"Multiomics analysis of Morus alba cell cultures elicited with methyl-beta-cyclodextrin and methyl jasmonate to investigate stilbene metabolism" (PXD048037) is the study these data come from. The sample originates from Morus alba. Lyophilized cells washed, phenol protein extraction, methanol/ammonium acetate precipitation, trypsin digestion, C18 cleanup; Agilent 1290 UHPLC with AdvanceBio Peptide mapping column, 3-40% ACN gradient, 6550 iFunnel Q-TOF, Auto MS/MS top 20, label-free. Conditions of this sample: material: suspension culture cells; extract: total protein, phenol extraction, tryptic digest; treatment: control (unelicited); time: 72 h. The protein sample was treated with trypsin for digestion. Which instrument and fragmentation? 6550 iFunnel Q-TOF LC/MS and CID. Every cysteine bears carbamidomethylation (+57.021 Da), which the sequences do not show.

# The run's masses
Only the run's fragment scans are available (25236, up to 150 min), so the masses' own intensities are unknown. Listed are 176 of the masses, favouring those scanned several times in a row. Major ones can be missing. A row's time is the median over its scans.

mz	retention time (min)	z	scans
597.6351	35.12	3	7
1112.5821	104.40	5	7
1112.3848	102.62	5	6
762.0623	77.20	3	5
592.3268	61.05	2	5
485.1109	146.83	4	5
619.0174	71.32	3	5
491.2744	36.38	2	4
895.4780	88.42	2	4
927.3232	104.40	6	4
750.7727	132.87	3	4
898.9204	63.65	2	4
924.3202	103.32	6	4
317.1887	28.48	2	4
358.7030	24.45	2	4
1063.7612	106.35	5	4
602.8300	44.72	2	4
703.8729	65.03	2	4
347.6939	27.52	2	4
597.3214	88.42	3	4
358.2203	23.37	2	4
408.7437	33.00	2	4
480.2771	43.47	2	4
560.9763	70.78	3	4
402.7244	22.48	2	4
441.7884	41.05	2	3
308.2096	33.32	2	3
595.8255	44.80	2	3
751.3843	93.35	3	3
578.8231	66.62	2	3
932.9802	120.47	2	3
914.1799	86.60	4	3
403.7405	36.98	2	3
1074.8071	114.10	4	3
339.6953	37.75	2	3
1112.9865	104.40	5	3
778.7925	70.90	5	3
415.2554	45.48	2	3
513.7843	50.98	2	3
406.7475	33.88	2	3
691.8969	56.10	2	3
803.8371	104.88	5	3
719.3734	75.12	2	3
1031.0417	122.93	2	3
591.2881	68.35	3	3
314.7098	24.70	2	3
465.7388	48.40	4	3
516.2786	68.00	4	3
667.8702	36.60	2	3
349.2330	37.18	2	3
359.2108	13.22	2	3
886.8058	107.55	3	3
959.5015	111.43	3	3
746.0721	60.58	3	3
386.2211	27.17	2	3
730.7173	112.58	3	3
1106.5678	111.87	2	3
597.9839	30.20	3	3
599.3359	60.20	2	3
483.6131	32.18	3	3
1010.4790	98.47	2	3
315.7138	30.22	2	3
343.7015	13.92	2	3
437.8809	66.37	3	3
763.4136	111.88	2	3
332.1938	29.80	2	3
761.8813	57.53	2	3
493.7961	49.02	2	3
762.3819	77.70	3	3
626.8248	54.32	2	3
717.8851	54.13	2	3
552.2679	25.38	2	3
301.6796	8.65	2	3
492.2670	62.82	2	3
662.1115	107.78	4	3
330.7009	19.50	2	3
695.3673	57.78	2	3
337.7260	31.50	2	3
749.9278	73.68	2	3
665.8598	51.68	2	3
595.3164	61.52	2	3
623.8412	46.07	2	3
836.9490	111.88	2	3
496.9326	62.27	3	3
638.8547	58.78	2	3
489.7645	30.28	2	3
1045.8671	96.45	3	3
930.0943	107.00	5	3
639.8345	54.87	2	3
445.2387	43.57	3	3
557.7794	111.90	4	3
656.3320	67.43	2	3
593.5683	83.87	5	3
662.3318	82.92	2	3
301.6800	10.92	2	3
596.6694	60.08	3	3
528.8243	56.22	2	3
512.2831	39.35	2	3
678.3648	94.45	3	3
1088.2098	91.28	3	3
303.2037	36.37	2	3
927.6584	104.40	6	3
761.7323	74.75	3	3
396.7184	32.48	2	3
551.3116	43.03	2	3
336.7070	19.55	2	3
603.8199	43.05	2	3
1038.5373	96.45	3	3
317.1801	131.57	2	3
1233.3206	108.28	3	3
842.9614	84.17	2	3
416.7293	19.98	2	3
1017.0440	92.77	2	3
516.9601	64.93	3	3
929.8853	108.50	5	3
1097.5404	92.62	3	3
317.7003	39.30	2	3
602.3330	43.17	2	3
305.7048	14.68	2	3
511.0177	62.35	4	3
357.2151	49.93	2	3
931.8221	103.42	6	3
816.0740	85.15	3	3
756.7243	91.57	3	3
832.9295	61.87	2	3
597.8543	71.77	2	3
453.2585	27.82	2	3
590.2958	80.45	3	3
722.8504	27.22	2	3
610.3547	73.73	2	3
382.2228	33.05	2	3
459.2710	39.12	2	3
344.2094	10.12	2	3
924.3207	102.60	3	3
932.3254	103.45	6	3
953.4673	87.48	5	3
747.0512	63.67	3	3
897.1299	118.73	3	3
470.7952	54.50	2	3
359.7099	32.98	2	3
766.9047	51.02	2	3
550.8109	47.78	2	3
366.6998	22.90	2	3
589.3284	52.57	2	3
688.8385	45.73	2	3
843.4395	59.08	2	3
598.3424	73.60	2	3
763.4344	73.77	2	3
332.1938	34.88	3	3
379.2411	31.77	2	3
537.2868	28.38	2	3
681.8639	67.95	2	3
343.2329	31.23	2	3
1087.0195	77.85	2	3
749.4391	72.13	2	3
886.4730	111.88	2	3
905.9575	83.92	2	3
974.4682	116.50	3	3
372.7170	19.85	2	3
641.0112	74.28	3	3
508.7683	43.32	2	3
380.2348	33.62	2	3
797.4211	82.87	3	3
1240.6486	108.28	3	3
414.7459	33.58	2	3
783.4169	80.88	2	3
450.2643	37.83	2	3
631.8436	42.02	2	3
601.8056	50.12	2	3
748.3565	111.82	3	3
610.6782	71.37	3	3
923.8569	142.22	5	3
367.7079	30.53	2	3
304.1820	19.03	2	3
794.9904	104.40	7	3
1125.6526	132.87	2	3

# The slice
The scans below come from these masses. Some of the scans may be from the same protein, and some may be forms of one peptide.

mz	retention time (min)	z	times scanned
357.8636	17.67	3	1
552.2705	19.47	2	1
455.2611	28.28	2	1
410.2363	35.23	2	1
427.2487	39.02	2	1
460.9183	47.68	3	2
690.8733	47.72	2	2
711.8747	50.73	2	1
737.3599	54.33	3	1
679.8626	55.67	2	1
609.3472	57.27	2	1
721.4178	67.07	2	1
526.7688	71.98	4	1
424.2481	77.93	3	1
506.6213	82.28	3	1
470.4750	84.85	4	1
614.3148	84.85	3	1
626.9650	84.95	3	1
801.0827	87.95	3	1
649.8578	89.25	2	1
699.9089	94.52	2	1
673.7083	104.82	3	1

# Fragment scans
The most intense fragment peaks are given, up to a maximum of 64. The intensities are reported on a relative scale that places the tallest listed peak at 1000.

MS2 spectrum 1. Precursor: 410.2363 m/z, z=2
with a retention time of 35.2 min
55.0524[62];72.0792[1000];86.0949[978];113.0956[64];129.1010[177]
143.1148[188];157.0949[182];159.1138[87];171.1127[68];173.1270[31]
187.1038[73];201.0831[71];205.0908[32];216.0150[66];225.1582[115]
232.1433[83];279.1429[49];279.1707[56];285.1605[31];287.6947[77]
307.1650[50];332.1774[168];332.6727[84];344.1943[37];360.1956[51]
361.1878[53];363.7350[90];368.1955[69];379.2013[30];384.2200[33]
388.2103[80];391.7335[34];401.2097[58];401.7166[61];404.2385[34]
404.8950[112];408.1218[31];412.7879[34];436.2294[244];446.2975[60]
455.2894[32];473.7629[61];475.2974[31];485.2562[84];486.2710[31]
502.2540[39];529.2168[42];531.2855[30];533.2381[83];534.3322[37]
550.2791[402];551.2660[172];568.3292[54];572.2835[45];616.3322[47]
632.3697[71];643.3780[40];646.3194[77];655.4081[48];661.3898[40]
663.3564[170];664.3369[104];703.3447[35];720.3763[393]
Putative peptide: VGQRFGR - 0.90
Source protein: Fe2OG dioxygenase domain-containing protein (L484_005371, W9S5V4, Morus notabilis)
Labelled peaks: 379.20: y3, 663.36: y5, 332.18: y5^2, 720.38: y6, 157.09: b2, 646.32: y5-NH3, 703.34: y6-NH3, 129.10: a2, 401.72: parent-NH3^2, 72.08: Imm-V

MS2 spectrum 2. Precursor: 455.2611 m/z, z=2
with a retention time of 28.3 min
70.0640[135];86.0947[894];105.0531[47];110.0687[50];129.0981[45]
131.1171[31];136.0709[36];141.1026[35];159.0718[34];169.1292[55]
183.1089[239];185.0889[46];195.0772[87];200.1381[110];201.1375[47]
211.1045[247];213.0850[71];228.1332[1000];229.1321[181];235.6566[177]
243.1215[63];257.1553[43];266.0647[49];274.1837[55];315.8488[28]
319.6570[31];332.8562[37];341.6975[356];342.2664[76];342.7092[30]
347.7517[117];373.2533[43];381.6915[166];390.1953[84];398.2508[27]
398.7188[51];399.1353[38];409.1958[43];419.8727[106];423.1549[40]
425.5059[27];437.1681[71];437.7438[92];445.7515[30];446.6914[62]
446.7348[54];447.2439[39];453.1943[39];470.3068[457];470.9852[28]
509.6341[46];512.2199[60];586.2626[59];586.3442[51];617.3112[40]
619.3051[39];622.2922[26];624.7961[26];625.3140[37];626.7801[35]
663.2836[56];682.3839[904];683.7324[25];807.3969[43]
Putative peptide: INPDPVVR - 0.95
Source protein: MD-2-related lipid-recognition domain-containing protein (L484_016908, W9S3M5, Morus notabilis)
Labelled peaks: 274.18: y2, 373.25: y3, 470.31: y4, 235.66: y4^2, 682.38: y6, 341.70: y6^2, 398.72: y7^2, 228.13: b2, 211.10: b2-NH3, 619.31: b6-NH3, 200.14: a2, 213.09: internal-PD, 70.06: Imm-P, 86.09: Imm-L/I

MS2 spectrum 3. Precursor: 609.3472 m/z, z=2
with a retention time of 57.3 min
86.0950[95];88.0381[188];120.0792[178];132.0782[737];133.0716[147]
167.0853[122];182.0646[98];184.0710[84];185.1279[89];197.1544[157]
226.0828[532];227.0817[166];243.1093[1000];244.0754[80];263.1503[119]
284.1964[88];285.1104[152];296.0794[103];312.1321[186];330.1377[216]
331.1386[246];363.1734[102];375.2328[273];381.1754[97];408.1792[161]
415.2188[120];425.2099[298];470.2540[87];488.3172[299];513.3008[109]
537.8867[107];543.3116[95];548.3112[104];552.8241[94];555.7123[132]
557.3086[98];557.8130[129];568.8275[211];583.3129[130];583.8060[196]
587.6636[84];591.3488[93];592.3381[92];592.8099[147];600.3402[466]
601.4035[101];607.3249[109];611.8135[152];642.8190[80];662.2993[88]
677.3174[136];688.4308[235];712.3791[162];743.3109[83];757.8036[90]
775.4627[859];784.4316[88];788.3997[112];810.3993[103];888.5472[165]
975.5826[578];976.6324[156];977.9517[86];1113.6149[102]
Putative peptide: NQSLSSILVSR[+14.0157] - 0.85
Source protein: protein-disulfide reductase (L484_027762, W9S1Q2, Morus notabilis)
Labelled peaks: 375.23: y3, 488.32: y4, 601.40: y5, 688.43: y6, 775.46: y7, 888.55: y8, 975.58: y9, 243.11: b2, 330.14: b3, 543.31: y10-H2O^2, 226.08: b2-NH3, 312.13: b3-H2O, 425.21: b4-H2O, 600.34: parent-H2O^2, 86.10: Imm-L/I

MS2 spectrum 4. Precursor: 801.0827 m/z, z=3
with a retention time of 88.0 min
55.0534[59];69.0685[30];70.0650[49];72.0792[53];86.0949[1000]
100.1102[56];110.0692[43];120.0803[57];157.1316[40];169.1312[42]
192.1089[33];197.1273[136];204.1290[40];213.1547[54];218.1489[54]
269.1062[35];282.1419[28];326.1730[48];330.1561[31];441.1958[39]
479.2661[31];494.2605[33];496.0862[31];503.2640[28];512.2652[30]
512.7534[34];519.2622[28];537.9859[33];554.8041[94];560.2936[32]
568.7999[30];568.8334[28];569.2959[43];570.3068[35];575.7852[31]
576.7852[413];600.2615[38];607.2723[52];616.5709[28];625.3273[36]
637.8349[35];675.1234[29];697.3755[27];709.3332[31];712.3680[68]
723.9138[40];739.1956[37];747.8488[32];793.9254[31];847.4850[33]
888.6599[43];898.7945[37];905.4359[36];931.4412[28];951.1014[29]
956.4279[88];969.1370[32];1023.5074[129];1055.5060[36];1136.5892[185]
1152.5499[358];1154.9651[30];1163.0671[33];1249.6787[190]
Putative peptide: VLTIHGSADEIIPVEDAFEFAK - 0.90
Source protein: a variant or close relative of Peptidase S9 prolyl oligopeptidase catalytic domain-containing protein (L484_027290, W9QJY9, Morus notabilis)
Labelled peaks: 218.15: y2, 494.26: y4, 712.37: y6, 956.43: y8, 1055.51: y9, 1152.55: y10, 576.79: y10^2, 1023.51: b10, 512.27: b10^2, 1136.59: b11, 568.80: b11^2, 1249.68: b12, 197.13: internal-PV, 326.17: internal-PVE, 441.20: internal-PVED, 70.07: Imm-P, 72.08: Imm-V, 86.09: Imm-L/I, 110.07: Imm-H, 120.08: Imm-F

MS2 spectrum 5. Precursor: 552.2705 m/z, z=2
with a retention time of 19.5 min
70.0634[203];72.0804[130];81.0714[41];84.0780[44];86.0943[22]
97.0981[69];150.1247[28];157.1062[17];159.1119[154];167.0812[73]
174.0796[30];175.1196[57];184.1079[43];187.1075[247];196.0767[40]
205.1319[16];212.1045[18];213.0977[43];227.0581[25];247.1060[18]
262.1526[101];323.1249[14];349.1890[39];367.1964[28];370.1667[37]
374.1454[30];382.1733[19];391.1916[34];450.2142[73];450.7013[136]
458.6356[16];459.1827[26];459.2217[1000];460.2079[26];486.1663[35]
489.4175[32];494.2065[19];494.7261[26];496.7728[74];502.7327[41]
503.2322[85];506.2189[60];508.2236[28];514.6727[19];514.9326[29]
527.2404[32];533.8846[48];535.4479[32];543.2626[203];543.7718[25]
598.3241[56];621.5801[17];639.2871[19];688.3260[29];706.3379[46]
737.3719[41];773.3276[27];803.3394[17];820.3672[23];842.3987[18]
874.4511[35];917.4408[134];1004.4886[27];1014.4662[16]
Putative peptide: VSPNSLDESR - 0.99
Source protein: UspA domain-containing protein (L484_023651, W9RS34, Morus notabilis)
Labelled peaks: 175.12: y1, 262.15: y2, 391.19: y3, 506.22: y4, 706.34: y6, 820.37: y7, 917.44: y8, 459.22: y8^2, 502.73: y9^2, 187.11: b2, 598.32: b6, 842.40: b8, 688.33: y6-H2O, 803.34: y7-NH3, 450.21: y8-H2O^2, 450.70: y8-NH3^2, 159.11: a2, 543.26: parent-H2O^2, 184.11: internal-PN-CO, 212.10: internal-PN, 70.06: Imm-P, 72.08: Imm-V, 86.09: Imm-L/I

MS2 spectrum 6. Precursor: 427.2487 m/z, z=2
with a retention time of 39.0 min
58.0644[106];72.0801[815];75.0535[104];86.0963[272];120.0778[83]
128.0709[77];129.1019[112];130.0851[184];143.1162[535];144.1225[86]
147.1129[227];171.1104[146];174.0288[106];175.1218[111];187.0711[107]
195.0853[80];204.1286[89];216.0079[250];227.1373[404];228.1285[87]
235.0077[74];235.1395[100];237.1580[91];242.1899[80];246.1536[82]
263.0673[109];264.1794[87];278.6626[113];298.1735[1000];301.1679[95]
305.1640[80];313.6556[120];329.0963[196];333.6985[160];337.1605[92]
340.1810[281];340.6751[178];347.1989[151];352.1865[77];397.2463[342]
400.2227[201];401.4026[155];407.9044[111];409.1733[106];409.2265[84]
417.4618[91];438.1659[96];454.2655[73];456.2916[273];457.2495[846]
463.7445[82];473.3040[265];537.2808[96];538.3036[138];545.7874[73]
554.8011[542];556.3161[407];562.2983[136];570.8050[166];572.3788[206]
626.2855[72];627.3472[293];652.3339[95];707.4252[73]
Putative peptide: [+27.9949]-VVAVGPGAR - 0.85
Source protein: Protein groES (L484_010016, W9QG08, Morus notabilis)
Labelled peaks: 175.12: y1, 246.15: y2, 400.22: y4, 457.25: y5, 556.32: y6, 278.66: y6^2, 627.35: y7, 128.07: b1, 227.14: b2, 298.17: b3, 397.25: b4, 454.27: b5, 72.08: Imm-V

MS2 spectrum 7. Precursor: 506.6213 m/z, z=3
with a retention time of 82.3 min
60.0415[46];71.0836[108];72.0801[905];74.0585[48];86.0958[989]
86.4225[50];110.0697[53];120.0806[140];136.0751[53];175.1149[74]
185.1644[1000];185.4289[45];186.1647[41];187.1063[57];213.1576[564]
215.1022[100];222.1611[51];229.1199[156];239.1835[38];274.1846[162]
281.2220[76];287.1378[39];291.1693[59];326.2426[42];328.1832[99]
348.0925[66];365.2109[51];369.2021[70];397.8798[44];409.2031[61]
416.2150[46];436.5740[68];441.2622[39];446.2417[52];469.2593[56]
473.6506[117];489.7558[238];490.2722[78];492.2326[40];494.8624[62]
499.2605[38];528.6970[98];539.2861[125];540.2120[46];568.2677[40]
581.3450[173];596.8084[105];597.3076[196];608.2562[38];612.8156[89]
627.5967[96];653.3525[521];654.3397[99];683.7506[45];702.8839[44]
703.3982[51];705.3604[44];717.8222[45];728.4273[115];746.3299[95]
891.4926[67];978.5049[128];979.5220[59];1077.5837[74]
Putative peptide: LVIDVSYFGLHVR - 0.99
Source protein: MD-2-related lipid-recognition domain-containing protein (L484_016908, W9S3M5, Morus notabilis)
Labelled peaks: 175.11: y1, 274.18: y2, 581.35: y5, 728.43: y6, 891.49: y7, 446.24: y7^2, 978.50: y8, 489.76: y8^2, 1077.58: y9, 539.29: y9^2, 596.81: y10^2, 653.35: y11^2, 702.88: y12^2, 213.16: b2, 326.24: b3, 441.26: b4, 185.16: a2, 187.11: internal-VS, 215.10: internal-DV, 328.18: internal-VID, 72.08: Imm-V, 86.10: Imm-L/I, 110.07: Imm-H, 120.08: Imm-F, 136.08: Imm-Y

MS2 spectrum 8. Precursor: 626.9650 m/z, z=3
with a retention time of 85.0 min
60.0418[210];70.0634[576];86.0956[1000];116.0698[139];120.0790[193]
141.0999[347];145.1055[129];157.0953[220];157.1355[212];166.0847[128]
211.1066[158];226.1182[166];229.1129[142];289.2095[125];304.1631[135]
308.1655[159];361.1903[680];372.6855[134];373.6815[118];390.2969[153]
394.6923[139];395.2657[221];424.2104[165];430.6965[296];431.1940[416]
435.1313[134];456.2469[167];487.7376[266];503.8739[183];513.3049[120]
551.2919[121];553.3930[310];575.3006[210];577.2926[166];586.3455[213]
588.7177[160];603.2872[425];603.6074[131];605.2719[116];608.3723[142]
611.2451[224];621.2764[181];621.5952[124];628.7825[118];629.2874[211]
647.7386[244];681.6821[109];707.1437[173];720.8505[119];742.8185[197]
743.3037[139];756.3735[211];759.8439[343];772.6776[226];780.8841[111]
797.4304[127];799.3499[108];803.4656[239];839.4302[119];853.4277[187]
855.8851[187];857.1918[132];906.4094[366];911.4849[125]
Putative peptide: APILPTNDLPADFDWR plus a potassium ion in place of a proton (+37.956 Da), site not determined - 0.40
Source protein: Cysteine proteinase 15A (L484_019413, W9S1N3, Morus notabilis), if the peptide is right
Labelled peaks: 906.41: y7, 742.82: y12^2, 799.35: y13^2, 855.89: y14^2, 603.29: y15^3, 395.27: b4, 605.27: y4-H2O, 141.10: a2, 431.19: internal-PADF, 70.06: Imm-P, 86.10: Imm-L/I, 120.08: Imm-F

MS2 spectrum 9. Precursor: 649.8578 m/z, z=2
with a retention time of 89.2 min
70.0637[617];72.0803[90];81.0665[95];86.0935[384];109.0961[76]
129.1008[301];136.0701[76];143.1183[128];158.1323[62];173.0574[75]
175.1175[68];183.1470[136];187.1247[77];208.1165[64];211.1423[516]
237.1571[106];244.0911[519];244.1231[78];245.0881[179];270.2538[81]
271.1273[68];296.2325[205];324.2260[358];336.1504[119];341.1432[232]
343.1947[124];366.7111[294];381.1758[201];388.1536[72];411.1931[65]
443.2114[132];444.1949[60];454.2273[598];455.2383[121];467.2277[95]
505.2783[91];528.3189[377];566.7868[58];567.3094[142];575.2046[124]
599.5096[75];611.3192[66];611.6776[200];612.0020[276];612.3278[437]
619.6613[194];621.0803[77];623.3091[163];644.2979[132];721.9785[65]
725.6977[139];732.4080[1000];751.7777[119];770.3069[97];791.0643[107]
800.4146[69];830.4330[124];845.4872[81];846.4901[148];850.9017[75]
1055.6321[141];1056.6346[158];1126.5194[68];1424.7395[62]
Putative peptide: [+27.9949]-SGAPLIPLAEFR - 0.70 / S[+27.9949]GAPLIPLAEFR - 0.15
Source protein: UspA domain-containing protein (L484_023651, W9RS34, Morus notabilis)
Labelled peaks (best match): 175.12: y1, 732.41: y6, 366.71: y6^2, 845.49: y7, 1055.63: y9, 528.32: y9^2, 173.06: b2, 244.09: b3, 341.14: b4, 454.23: b5, 567.31: b6, 324.23: internal-PLI, 70.06: Imm-P, 86.09: Imm-L/I, 1056.63: y9 iso1

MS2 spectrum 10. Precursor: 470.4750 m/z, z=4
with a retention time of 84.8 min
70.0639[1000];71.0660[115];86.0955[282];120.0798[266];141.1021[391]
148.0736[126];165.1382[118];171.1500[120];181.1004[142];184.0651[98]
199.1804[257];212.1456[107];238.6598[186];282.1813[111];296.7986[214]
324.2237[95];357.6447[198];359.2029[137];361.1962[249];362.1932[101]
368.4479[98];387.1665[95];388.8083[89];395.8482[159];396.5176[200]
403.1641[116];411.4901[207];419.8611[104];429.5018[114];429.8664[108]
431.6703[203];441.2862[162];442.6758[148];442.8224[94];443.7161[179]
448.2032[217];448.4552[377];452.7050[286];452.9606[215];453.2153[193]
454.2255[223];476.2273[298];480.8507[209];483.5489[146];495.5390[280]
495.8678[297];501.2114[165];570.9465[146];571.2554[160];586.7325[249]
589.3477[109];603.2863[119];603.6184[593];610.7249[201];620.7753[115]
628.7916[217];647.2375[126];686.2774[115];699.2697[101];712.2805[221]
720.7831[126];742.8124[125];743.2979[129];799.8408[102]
Putative peptide: unassigned

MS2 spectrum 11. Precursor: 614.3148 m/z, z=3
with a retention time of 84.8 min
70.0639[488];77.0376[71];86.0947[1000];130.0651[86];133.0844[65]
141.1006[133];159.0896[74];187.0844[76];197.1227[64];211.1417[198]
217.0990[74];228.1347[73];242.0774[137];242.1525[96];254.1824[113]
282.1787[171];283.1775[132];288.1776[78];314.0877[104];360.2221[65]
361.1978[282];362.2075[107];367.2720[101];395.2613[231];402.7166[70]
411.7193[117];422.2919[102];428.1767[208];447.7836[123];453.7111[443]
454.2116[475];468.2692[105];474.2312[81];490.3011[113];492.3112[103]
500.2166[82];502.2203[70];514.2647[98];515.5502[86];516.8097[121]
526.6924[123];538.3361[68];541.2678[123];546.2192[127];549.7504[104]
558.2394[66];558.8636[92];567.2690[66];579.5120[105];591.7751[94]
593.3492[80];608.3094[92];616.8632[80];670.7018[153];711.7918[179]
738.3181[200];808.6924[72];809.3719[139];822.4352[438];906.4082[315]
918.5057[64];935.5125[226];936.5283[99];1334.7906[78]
Putative peptide: APILPTNDLPADFDWR - 0.99
Source protein: Cysteine proteinase 15A (L484_019413, W9S1N3, Morus notabilis)
Labelled peaks: 361.20: y2, 738.32: y5, 809.37: y6, 906.41: y7, 453.71: y7^2, 282.18: b3, 395.26: b4, 492.31: b5, 822.44: b8, 935.51: b9, 918.51: b9-NH3, 141.10: a2, 254.18: a3, 367.27: a4, 608.31: parent-H2O^3, 211.14: internal-PI, 428.18: internal-PTND, 546.22: internal-PADFD, 70.06: Imm-P, 86.09: Imm-L/I, 159.09: Imm-W, 454.21: y7^2 iso1

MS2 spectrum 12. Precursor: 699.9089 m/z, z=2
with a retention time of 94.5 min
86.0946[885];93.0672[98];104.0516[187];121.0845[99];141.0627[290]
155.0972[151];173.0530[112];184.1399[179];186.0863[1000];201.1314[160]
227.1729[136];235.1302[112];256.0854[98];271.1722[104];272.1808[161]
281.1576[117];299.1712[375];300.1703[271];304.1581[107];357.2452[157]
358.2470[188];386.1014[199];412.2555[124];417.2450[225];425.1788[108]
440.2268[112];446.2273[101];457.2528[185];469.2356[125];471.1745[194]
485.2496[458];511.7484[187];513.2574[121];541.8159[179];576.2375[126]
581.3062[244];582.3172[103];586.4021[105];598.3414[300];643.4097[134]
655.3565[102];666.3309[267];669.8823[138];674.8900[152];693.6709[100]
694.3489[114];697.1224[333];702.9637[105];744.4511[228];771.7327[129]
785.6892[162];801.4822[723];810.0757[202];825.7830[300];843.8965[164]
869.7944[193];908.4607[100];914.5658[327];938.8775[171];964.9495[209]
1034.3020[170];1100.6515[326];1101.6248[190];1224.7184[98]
Putative peptide: ANIWLGTLLLER - 0.99
Source protein: CobW C-terminal domain-containing protein (L484_025717, W9R3X1, Morus notabilis)
Labelled peaks: 304.16: y2, 417.25: y3, 643.41: y5, 744.45: y6, 801.48: y7, 914.57: y8, 1100.65: y9, 186.09: b2, 299.17: b3, 485.25: b4, 598.34: b5, 655.36: b6, 1224.72: b11, 541.82: y9-H2O^2, 281.16: b3-H2O, 581.31: b5-NH3, 271.17: a3, 457.25: a4, 227.17: internal-LL, 300.17: internal-IW, 86.09: Imm-L/I

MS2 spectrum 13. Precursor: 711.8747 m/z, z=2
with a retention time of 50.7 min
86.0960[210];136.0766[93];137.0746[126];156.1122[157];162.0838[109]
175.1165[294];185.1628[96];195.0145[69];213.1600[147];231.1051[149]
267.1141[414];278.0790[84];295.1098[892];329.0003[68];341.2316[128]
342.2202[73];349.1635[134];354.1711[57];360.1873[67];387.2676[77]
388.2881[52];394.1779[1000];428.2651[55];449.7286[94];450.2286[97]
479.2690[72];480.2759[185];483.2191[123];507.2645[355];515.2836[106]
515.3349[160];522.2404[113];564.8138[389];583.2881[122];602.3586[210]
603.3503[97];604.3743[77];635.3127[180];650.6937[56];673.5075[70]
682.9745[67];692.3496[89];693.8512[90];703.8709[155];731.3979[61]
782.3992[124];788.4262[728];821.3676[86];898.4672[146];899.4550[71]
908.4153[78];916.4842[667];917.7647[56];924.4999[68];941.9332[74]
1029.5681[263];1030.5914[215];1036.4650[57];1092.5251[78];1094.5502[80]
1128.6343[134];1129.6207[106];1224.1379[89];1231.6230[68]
Putative peptide: YMVIQGESGAVIR - 0.99
Source protein: Profilin (L484_006986, W9SH04, Morus notabilis)
Labelled peaks: 175.12: y1, 387.27: y3, 515.33: y5, 602.36: y6, 731.40: y7, 788.43: y8, 916.48: y9, 1029.57: y10, 515.28: y10^2, 1128.63: y11, 564.81: y11^2, 295.11: b2, 394.18: b3, 507.26: b4, 635.31: b5, 692.35: b6, 908.42: b8, 1036.47: b10, 898.47: y9-H2O, 899.46: y9-NH3, 450.23: y9-NH3^2, 1231.62: b12-NH3, 267.11: a2, 479.27: a4, 185.16: internal-VI-CO, 213.16: internal-VI, 86.10: Imm-L/I, 136.08: Imm-Y

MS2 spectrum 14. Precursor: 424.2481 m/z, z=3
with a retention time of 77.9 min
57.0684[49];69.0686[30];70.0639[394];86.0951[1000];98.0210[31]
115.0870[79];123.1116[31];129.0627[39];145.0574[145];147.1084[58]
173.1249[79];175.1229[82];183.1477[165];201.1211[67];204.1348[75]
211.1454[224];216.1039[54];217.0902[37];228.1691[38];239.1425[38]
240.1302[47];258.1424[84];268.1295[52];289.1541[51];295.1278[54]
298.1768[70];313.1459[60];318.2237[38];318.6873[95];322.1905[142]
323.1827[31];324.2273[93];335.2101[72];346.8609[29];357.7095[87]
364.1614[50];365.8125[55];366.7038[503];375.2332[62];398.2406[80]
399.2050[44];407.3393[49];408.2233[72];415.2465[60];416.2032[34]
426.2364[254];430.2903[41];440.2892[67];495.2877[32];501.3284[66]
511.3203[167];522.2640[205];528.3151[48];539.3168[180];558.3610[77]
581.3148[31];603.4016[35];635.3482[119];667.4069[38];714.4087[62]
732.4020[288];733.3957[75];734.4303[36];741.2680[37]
Putative peptide: SGAPLIPLAEFR - 0.90
Source protein: UspA domain-containing protein (L484_023651, W9RS34, Morus notabilis)
Labelled peaks: 322.19: y2, 522.26: y4, 635.35: y5, 732.40: y6, 366.70: y6^2, 528.32: y9^2, 313.15: b4, 426.24: b5, 539.32: b6, 408.22: b5-H2O, 398.24: a5, 511.32: a6, 183.15: internal-PL-CO, 211.15: internal-PL, 324.23: internal-PLI, 70.06: Imm-P, 86.10: Imm-L/I

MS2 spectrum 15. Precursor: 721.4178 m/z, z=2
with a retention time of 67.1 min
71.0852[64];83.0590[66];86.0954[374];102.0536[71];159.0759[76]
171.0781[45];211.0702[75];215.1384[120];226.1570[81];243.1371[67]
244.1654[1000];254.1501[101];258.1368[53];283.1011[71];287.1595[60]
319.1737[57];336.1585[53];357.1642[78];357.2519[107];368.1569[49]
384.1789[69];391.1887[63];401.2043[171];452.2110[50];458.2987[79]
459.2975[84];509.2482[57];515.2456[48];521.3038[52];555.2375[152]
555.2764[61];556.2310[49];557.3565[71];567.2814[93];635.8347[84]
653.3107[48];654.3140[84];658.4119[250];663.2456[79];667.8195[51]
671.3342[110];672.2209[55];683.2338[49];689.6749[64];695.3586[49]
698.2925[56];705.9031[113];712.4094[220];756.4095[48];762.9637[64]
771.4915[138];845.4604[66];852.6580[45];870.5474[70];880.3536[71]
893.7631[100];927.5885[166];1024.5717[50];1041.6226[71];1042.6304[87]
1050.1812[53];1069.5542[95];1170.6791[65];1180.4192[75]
Putative peptide: ASLENGVLTVTIPK - 0.98
Source protein: Uncharacterized protein (L484_000338, W9T1P1, Morus notabilis)
Labelled peaks: 244.17: y2, 357.25: y3, 458.30: y4, 557.36: y5, 658.41: y6, 771.49: y7, 927.59: y9, 1041.62: y10, 1170.68: y11, 159.08: b2, 401.20: b4, 515.25: b5, 671.33: b7, 226.16: y2-H2O, 254.15: b3-H2O, 555.24: b6-NH3, 654.31: b7-NH3, 712.41: parent-H2O^2, 215.14: internal-LT, 86.10: Imm-L/I, 102.05: Imm-E, 1042.63: y10 iso1

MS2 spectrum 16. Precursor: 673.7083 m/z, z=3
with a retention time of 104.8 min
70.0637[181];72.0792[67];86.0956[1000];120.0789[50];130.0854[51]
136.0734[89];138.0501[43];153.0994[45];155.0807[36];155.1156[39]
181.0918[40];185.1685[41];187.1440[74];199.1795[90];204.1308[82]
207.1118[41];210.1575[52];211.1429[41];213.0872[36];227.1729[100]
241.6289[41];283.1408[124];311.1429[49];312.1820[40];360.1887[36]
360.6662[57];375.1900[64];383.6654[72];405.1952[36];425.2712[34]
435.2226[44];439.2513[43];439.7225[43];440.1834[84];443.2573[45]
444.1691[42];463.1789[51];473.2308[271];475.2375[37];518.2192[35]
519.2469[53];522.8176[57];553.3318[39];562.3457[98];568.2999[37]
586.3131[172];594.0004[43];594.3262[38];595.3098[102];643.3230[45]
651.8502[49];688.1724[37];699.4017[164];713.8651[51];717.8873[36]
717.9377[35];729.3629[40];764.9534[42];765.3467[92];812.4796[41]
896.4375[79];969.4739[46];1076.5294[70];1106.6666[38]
Putative peptide: no confident match

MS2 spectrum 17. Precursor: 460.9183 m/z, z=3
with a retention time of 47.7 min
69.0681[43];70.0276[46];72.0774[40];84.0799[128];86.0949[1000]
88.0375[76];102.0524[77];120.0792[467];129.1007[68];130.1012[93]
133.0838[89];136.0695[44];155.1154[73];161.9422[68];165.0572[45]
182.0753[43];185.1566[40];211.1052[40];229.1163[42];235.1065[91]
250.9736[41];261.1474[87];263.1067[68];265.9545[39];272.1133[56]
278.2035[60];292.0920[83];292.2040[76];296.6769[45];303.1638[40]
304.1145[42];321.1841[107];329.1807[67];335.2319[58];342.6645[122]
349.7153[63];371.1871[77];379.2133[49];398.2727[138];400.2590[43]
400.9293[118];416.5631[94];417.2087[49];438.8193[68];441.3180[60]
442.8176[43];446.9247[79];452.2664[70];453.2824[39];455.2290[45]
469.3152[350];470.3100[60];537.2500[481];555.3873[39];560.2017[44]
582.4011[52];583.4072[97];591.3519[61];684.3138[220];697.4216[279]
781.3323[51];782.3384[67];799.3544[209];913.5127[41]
Putative peptide: KIGVAIDFSESSK - 0.90
Source protein: UspA domain-containing protein (L484_023651, W9RS34, Morus notabilis)
Labelled peaks: 537.25: y5, 684.31: y6, 342.66: y6^2, 799.35: y7, 398.27: b4, 469.32: b5, 582.40: b6, 697.42: b7, 129.10: y1-H2O, 303.16: y3-H2O, 781.33: y7-H2O, 913.51: b9-H2O, 441.32: a5, 229.12: internal-ID, 235.11: internal-FS, 304.11: internal-SES, 84.08: Imm-K-NH3, 86.09: Imm-L/I, 120.08: Imm-F

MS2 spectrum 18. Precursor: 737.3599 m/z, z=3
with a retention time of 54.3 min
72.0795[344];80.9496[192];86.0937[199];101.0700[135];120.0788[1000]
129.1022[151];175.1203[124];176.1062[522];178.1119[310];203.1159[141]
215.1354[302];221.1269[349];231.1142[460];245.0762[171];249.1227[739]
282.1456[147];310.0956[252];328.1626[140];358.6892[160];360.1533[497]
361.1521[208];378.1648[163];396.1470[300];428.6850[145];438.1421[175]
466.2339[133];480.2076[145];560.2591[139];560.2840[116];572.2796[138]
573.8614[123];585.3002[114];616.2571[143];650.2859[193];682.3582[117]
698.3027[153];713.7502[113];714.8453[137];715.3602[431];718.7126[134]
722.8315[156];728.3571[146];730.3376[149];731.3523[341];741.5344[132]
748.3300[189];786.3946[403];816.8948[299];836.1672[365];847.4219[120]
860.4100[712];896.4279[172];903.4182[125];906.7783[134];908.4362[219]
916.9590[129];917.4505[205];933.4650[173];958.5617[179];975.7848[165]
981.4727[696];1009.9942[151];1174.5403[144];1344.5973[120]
Putative peptide: FTELSGNDIFKGDAPPSSAEK - 0.90
Source protein: DUF4057 domain-containing protein (L484_021568, W9S3B2, Morus notabilis)
Labelled peaks: 715.36: y7, 786.39: y8, 816.89: y16^2, 860.41: y17^2, 916.96: y18^2, 981.47: y19^2, 249.12: b2, 378.16: b3, 129.10: y1-H2O, 908.44: y18-NH3^2, 231.11: b2-H2O, 360.15: b3-H2O, 221.13: a2, 282.15: internal-PPS, 120.08: Imm-F

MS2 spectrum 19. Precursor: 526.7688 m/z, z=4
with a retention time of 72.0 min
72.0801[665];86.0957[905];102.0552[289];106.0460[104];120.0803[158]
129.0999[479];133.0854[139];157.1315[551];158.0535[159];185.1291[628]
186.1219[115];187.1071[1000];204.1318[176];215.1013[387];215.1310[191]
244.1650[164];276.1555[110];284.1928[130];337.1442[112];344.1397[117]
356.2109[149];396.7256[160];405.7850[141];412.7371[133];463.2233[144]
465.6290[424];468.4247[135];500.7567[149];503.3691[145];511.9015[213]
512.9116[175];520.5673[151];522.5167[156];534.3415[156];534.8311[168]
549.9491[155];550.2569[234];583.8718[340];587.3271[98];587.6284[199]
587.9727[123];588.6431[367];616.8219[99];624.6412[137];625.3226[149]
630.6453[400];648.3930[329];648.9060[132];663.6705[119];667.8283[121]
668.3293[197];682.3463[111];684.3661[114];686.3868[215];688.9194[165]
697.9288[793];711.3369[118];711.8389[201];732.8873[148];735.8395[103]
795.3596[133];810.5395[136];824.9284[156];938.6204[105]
Putative peptide: DVELLISHGMTHSFYLNK - 0.90
Source protein: Putative carboxylesterase 6 (L484_002486, W9RTE1, Morus notabilis)
Labelled peaks: 684.37: y5, 667.83: y11^2, 711.34: y12^2, 549.95: y14^3, 587.63: y15^3, 630.65: y16^3, 663.67: y17^3, 215.10: b2, 344.14: b3, 129.10: y1-H2O, 187.11: a2, 522.52: parent-NH3^4, 72.08: Imm-V, 86.10: Imm-L/I, 102.06: Imm-E, 120.08: Imm-F, 711.84: y12^2 iso1

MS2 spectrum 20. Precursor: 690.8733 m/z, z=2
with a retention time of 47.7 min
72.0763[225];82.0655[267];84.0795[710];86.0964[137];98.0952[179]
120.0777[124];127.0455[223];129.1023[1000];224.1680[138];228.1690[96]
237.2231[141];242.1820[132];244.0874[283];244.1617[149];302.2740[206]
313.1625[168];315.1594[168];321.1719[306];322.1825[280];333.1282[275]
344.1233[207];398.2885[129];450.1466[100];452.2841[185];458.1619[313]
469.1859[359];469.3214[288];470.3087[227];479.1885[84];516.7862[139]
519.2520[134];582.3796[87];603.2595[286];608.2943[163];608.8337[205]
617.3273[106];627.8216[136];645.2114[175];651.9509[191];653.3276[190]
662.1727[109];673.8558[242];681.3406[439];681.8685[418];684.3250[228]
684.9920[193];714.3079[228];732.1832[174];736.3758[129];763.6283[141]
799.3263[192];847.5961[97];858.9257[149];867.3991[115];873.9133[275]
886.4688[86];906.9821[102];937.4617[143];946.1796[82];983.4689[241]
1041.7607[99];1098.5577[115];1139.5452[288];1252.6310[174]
Putative peptide: KIGVAIDFSESSK - 0.99
Source protein: UspA domain-containing protein (L484_023651, W9RS34, Morus notabilis)
Labelled peaks: 321.17: y3, 684.33: y6, 799.33: y7, 983.47: y9, 1139.55: y11, 1252.63: y12, 242.18: b2, 469.32: b5, 129.10: y1-H2O, 452.28: b5-NH3, 681.87: parent-H2O^2, 84.08: Imm-K-NH3, 86.10: Imm-L/I, 120.08: Imm-F

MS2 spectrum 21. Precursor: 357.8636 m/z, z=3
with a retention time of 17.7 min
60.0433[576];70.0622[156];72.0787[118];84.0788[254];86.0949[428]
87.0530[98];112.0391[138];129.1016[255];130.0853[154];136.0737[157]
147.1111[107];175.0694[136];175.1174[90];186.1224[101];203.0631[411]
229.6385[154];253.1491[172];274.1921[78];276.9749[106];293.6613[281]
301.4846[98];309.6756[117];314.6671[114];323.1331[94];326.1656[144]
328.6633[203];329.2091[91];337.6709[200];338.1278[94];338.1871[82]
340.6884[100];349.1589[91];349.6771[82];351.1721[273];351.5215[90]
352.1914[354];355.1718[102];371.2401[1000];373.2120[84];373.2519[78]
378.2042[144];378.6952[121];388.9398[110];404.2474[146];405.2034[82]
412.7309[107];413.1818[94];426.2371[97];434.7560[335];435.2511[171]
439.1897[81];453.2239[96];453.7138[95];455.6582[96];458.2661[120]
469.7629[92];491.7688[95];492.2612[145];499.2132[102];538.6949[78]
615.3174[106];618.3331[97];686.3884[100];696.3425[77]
Putative peptide: AGKEDISPVR - 0.95
Source protein: Putative carboxylesterase 6 (L484_002486, W9RTE1, Morus notabilis)
Labelled peaks: 175.12: y1, 274.19: y2, 371.24: y3, 186.12: y3^2, 458.27: y4, 229.64: y4^2, 686.39: y6, 351.17: b7^2, 491.77: y9-H2O^2, 492.26: y9-NH3^2, 352.19: parent-NH3^3, 60.04: Imm-S, 70.06: Imm-P, 72.08: Imm-V, 86.09: Imm-L/I

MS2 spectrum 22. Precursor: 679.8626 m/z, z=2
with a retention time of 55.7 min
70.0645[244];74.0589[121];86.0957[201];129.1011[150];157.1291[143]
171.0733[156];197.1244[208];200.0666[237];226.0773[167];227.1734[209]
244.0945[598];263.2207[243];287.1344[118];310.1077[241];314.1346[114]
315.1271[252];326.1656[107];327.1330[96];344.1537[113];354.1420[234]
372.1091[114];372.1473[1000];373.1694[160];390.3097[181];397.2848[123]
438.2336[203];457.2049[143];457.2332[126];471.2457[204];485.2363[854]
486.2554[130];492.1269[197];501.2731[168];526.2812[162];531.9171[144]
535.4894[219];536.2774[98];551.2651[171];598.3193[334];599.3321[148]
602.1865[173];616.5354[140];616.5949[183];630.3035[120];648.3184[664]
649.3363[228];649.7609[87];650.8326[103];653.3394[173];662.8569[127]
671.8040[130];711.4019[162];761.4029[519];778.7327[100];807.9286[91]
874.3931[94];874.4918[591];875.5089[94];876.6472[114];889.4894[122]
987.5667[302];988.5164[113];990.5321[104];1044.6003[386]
Putative peptide: [+27.9949]-TNAGILLPESSTK - 0.90
Source protein: Protein groES (L484_010016, W9QG08, Morus notabilis)
Labelled peaks: 551.27: y5, 648.32: y6, 761.40: y7, 874.49: y8, 987.57: y9, 1044.60: y10, 244.09: b2, 315.13: b3, 372.15: b4, 485.24: b5, 598.32: b6, 711.40: b7, 129.10: y1-H2O, 630.30: y6-H2O, 354.14: b4-H2O, 287.13: a3, 344.15: a4, 227.17: internal-IL, 314.13: internal-PES, 70.06: Imm-P, 74.06: Imm-T, 86.10: Imm-L/I

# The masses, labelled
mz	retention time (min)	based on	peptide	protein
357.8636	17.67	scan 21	AGKEDISPVR	Putative carboxylesterase 6 (W9RTE1)
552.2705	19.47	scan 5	VSPNSLDESR	UspA domain-containing protein (W9RS34)
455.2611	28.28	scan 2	INPDPVVR	MD-2-related lipid-recognition domain-containing protein (W9S3M5)
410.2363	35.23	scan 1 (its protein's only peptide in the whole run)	VGQRFGR	Fe2OG dioxygenase domain-containing protein (W9S5V4) (rests on one peptide)
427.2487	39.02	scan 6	[+27.9949]-VVAVGPGAR	Protein groES (W9QG08)
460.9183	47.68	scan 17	KIGVAIDFSESSK	UspA domain-containing protein (W9RS34)
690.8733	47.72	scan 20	KIGVAIDFSESSK	UspA domain-containing protein (W9RS34)
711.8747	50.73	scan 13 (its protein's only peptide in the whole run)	YMVIQGESGAVIR	Profilin (W9SH04) (rests on one peptide)
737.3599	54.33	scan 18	FTELSGNDIFKGDAPPSSAEK	DUF4057 domain-containing protein (W9S3B2)
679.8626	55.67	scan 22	[+27.9949]-TNAGILLPESSTK	Protein groES (W9QG08)
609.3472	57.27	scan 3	NQSLSSILVSR[+14.0157]	protein-disulfide reductase (W9S1Q2)
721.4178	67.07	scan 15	ASLENGVLTVTIPK	Uncharacterized protein (W9T1P1)
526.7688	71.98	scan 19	DVELLISHGMTHSFYLNK	Putative carboxylesterase 6 (W9RTE1)
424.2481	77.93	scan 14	SGAPLIPLAEFR	UspA domain-containing protein (W9RS34)
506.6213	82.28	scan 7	LVIDVSYFGLHVR	MD-2-related lipid-recognition domain-containing protein (W9S3M5)
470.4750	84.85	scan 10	unlabelled	-
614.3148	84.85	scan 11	APILPTNDLPADFDWR	Cysteine proteinase 15A (W9S1N3)
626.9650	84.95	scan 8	APILPTNDLPADFDWR and a potassium ion in place of a proton (+37.956 Da), position not fixed by the fragments (only a guess)	Cysteine proteinase 15A (W9S1N3), if the peptide is right
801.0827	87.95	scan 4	VLTIHGSADEIIPVEDAFEFAK	a variant or close relative of Peptidase S9 prolyl oligopeptidase catalytic domain-containing protein (W9QJY9)
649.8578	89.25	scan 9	[+27.9949]-SGAPLIPLAEFR (site uncertain)	UspA domain-containing protein (W9RS34)
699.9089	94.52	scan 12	ANIWLGTLLLER	CobW C-terminal domain-containing protein (W9R3X1)
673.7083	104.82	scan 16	unlabelled	-

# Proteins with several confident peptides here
- Scans 2 and 7: 2 peptides of MD-2-related lipid-recognition domain-containing protein (L484_016908, W9S3M5, Morus notabilis). These scans cover residues 43-50 and 71-83 of its 151 residues.
- Scans 5, 9, 14, 17 and 20: 3 peptides of UspA domain-containing protein (L484_023651, W9RS34, Morus notabilis). These scans cover residues 6-18, 40-49 and 56-67 of its 164 residues.
- Scans 6 and 22: 2 peptides of Protein groES (L484_010016, W9QG08, Morus notabilis). These scans cover residues 24-36 and 42-50 of its 98 residues.
- Scans 19 and 21: 2 peptides of Putative carboxylesterase 6 (L484_002486, W9RTE1, Morus notabilis). These scans cover residues 183-192 and 290-307 of its 334 residues.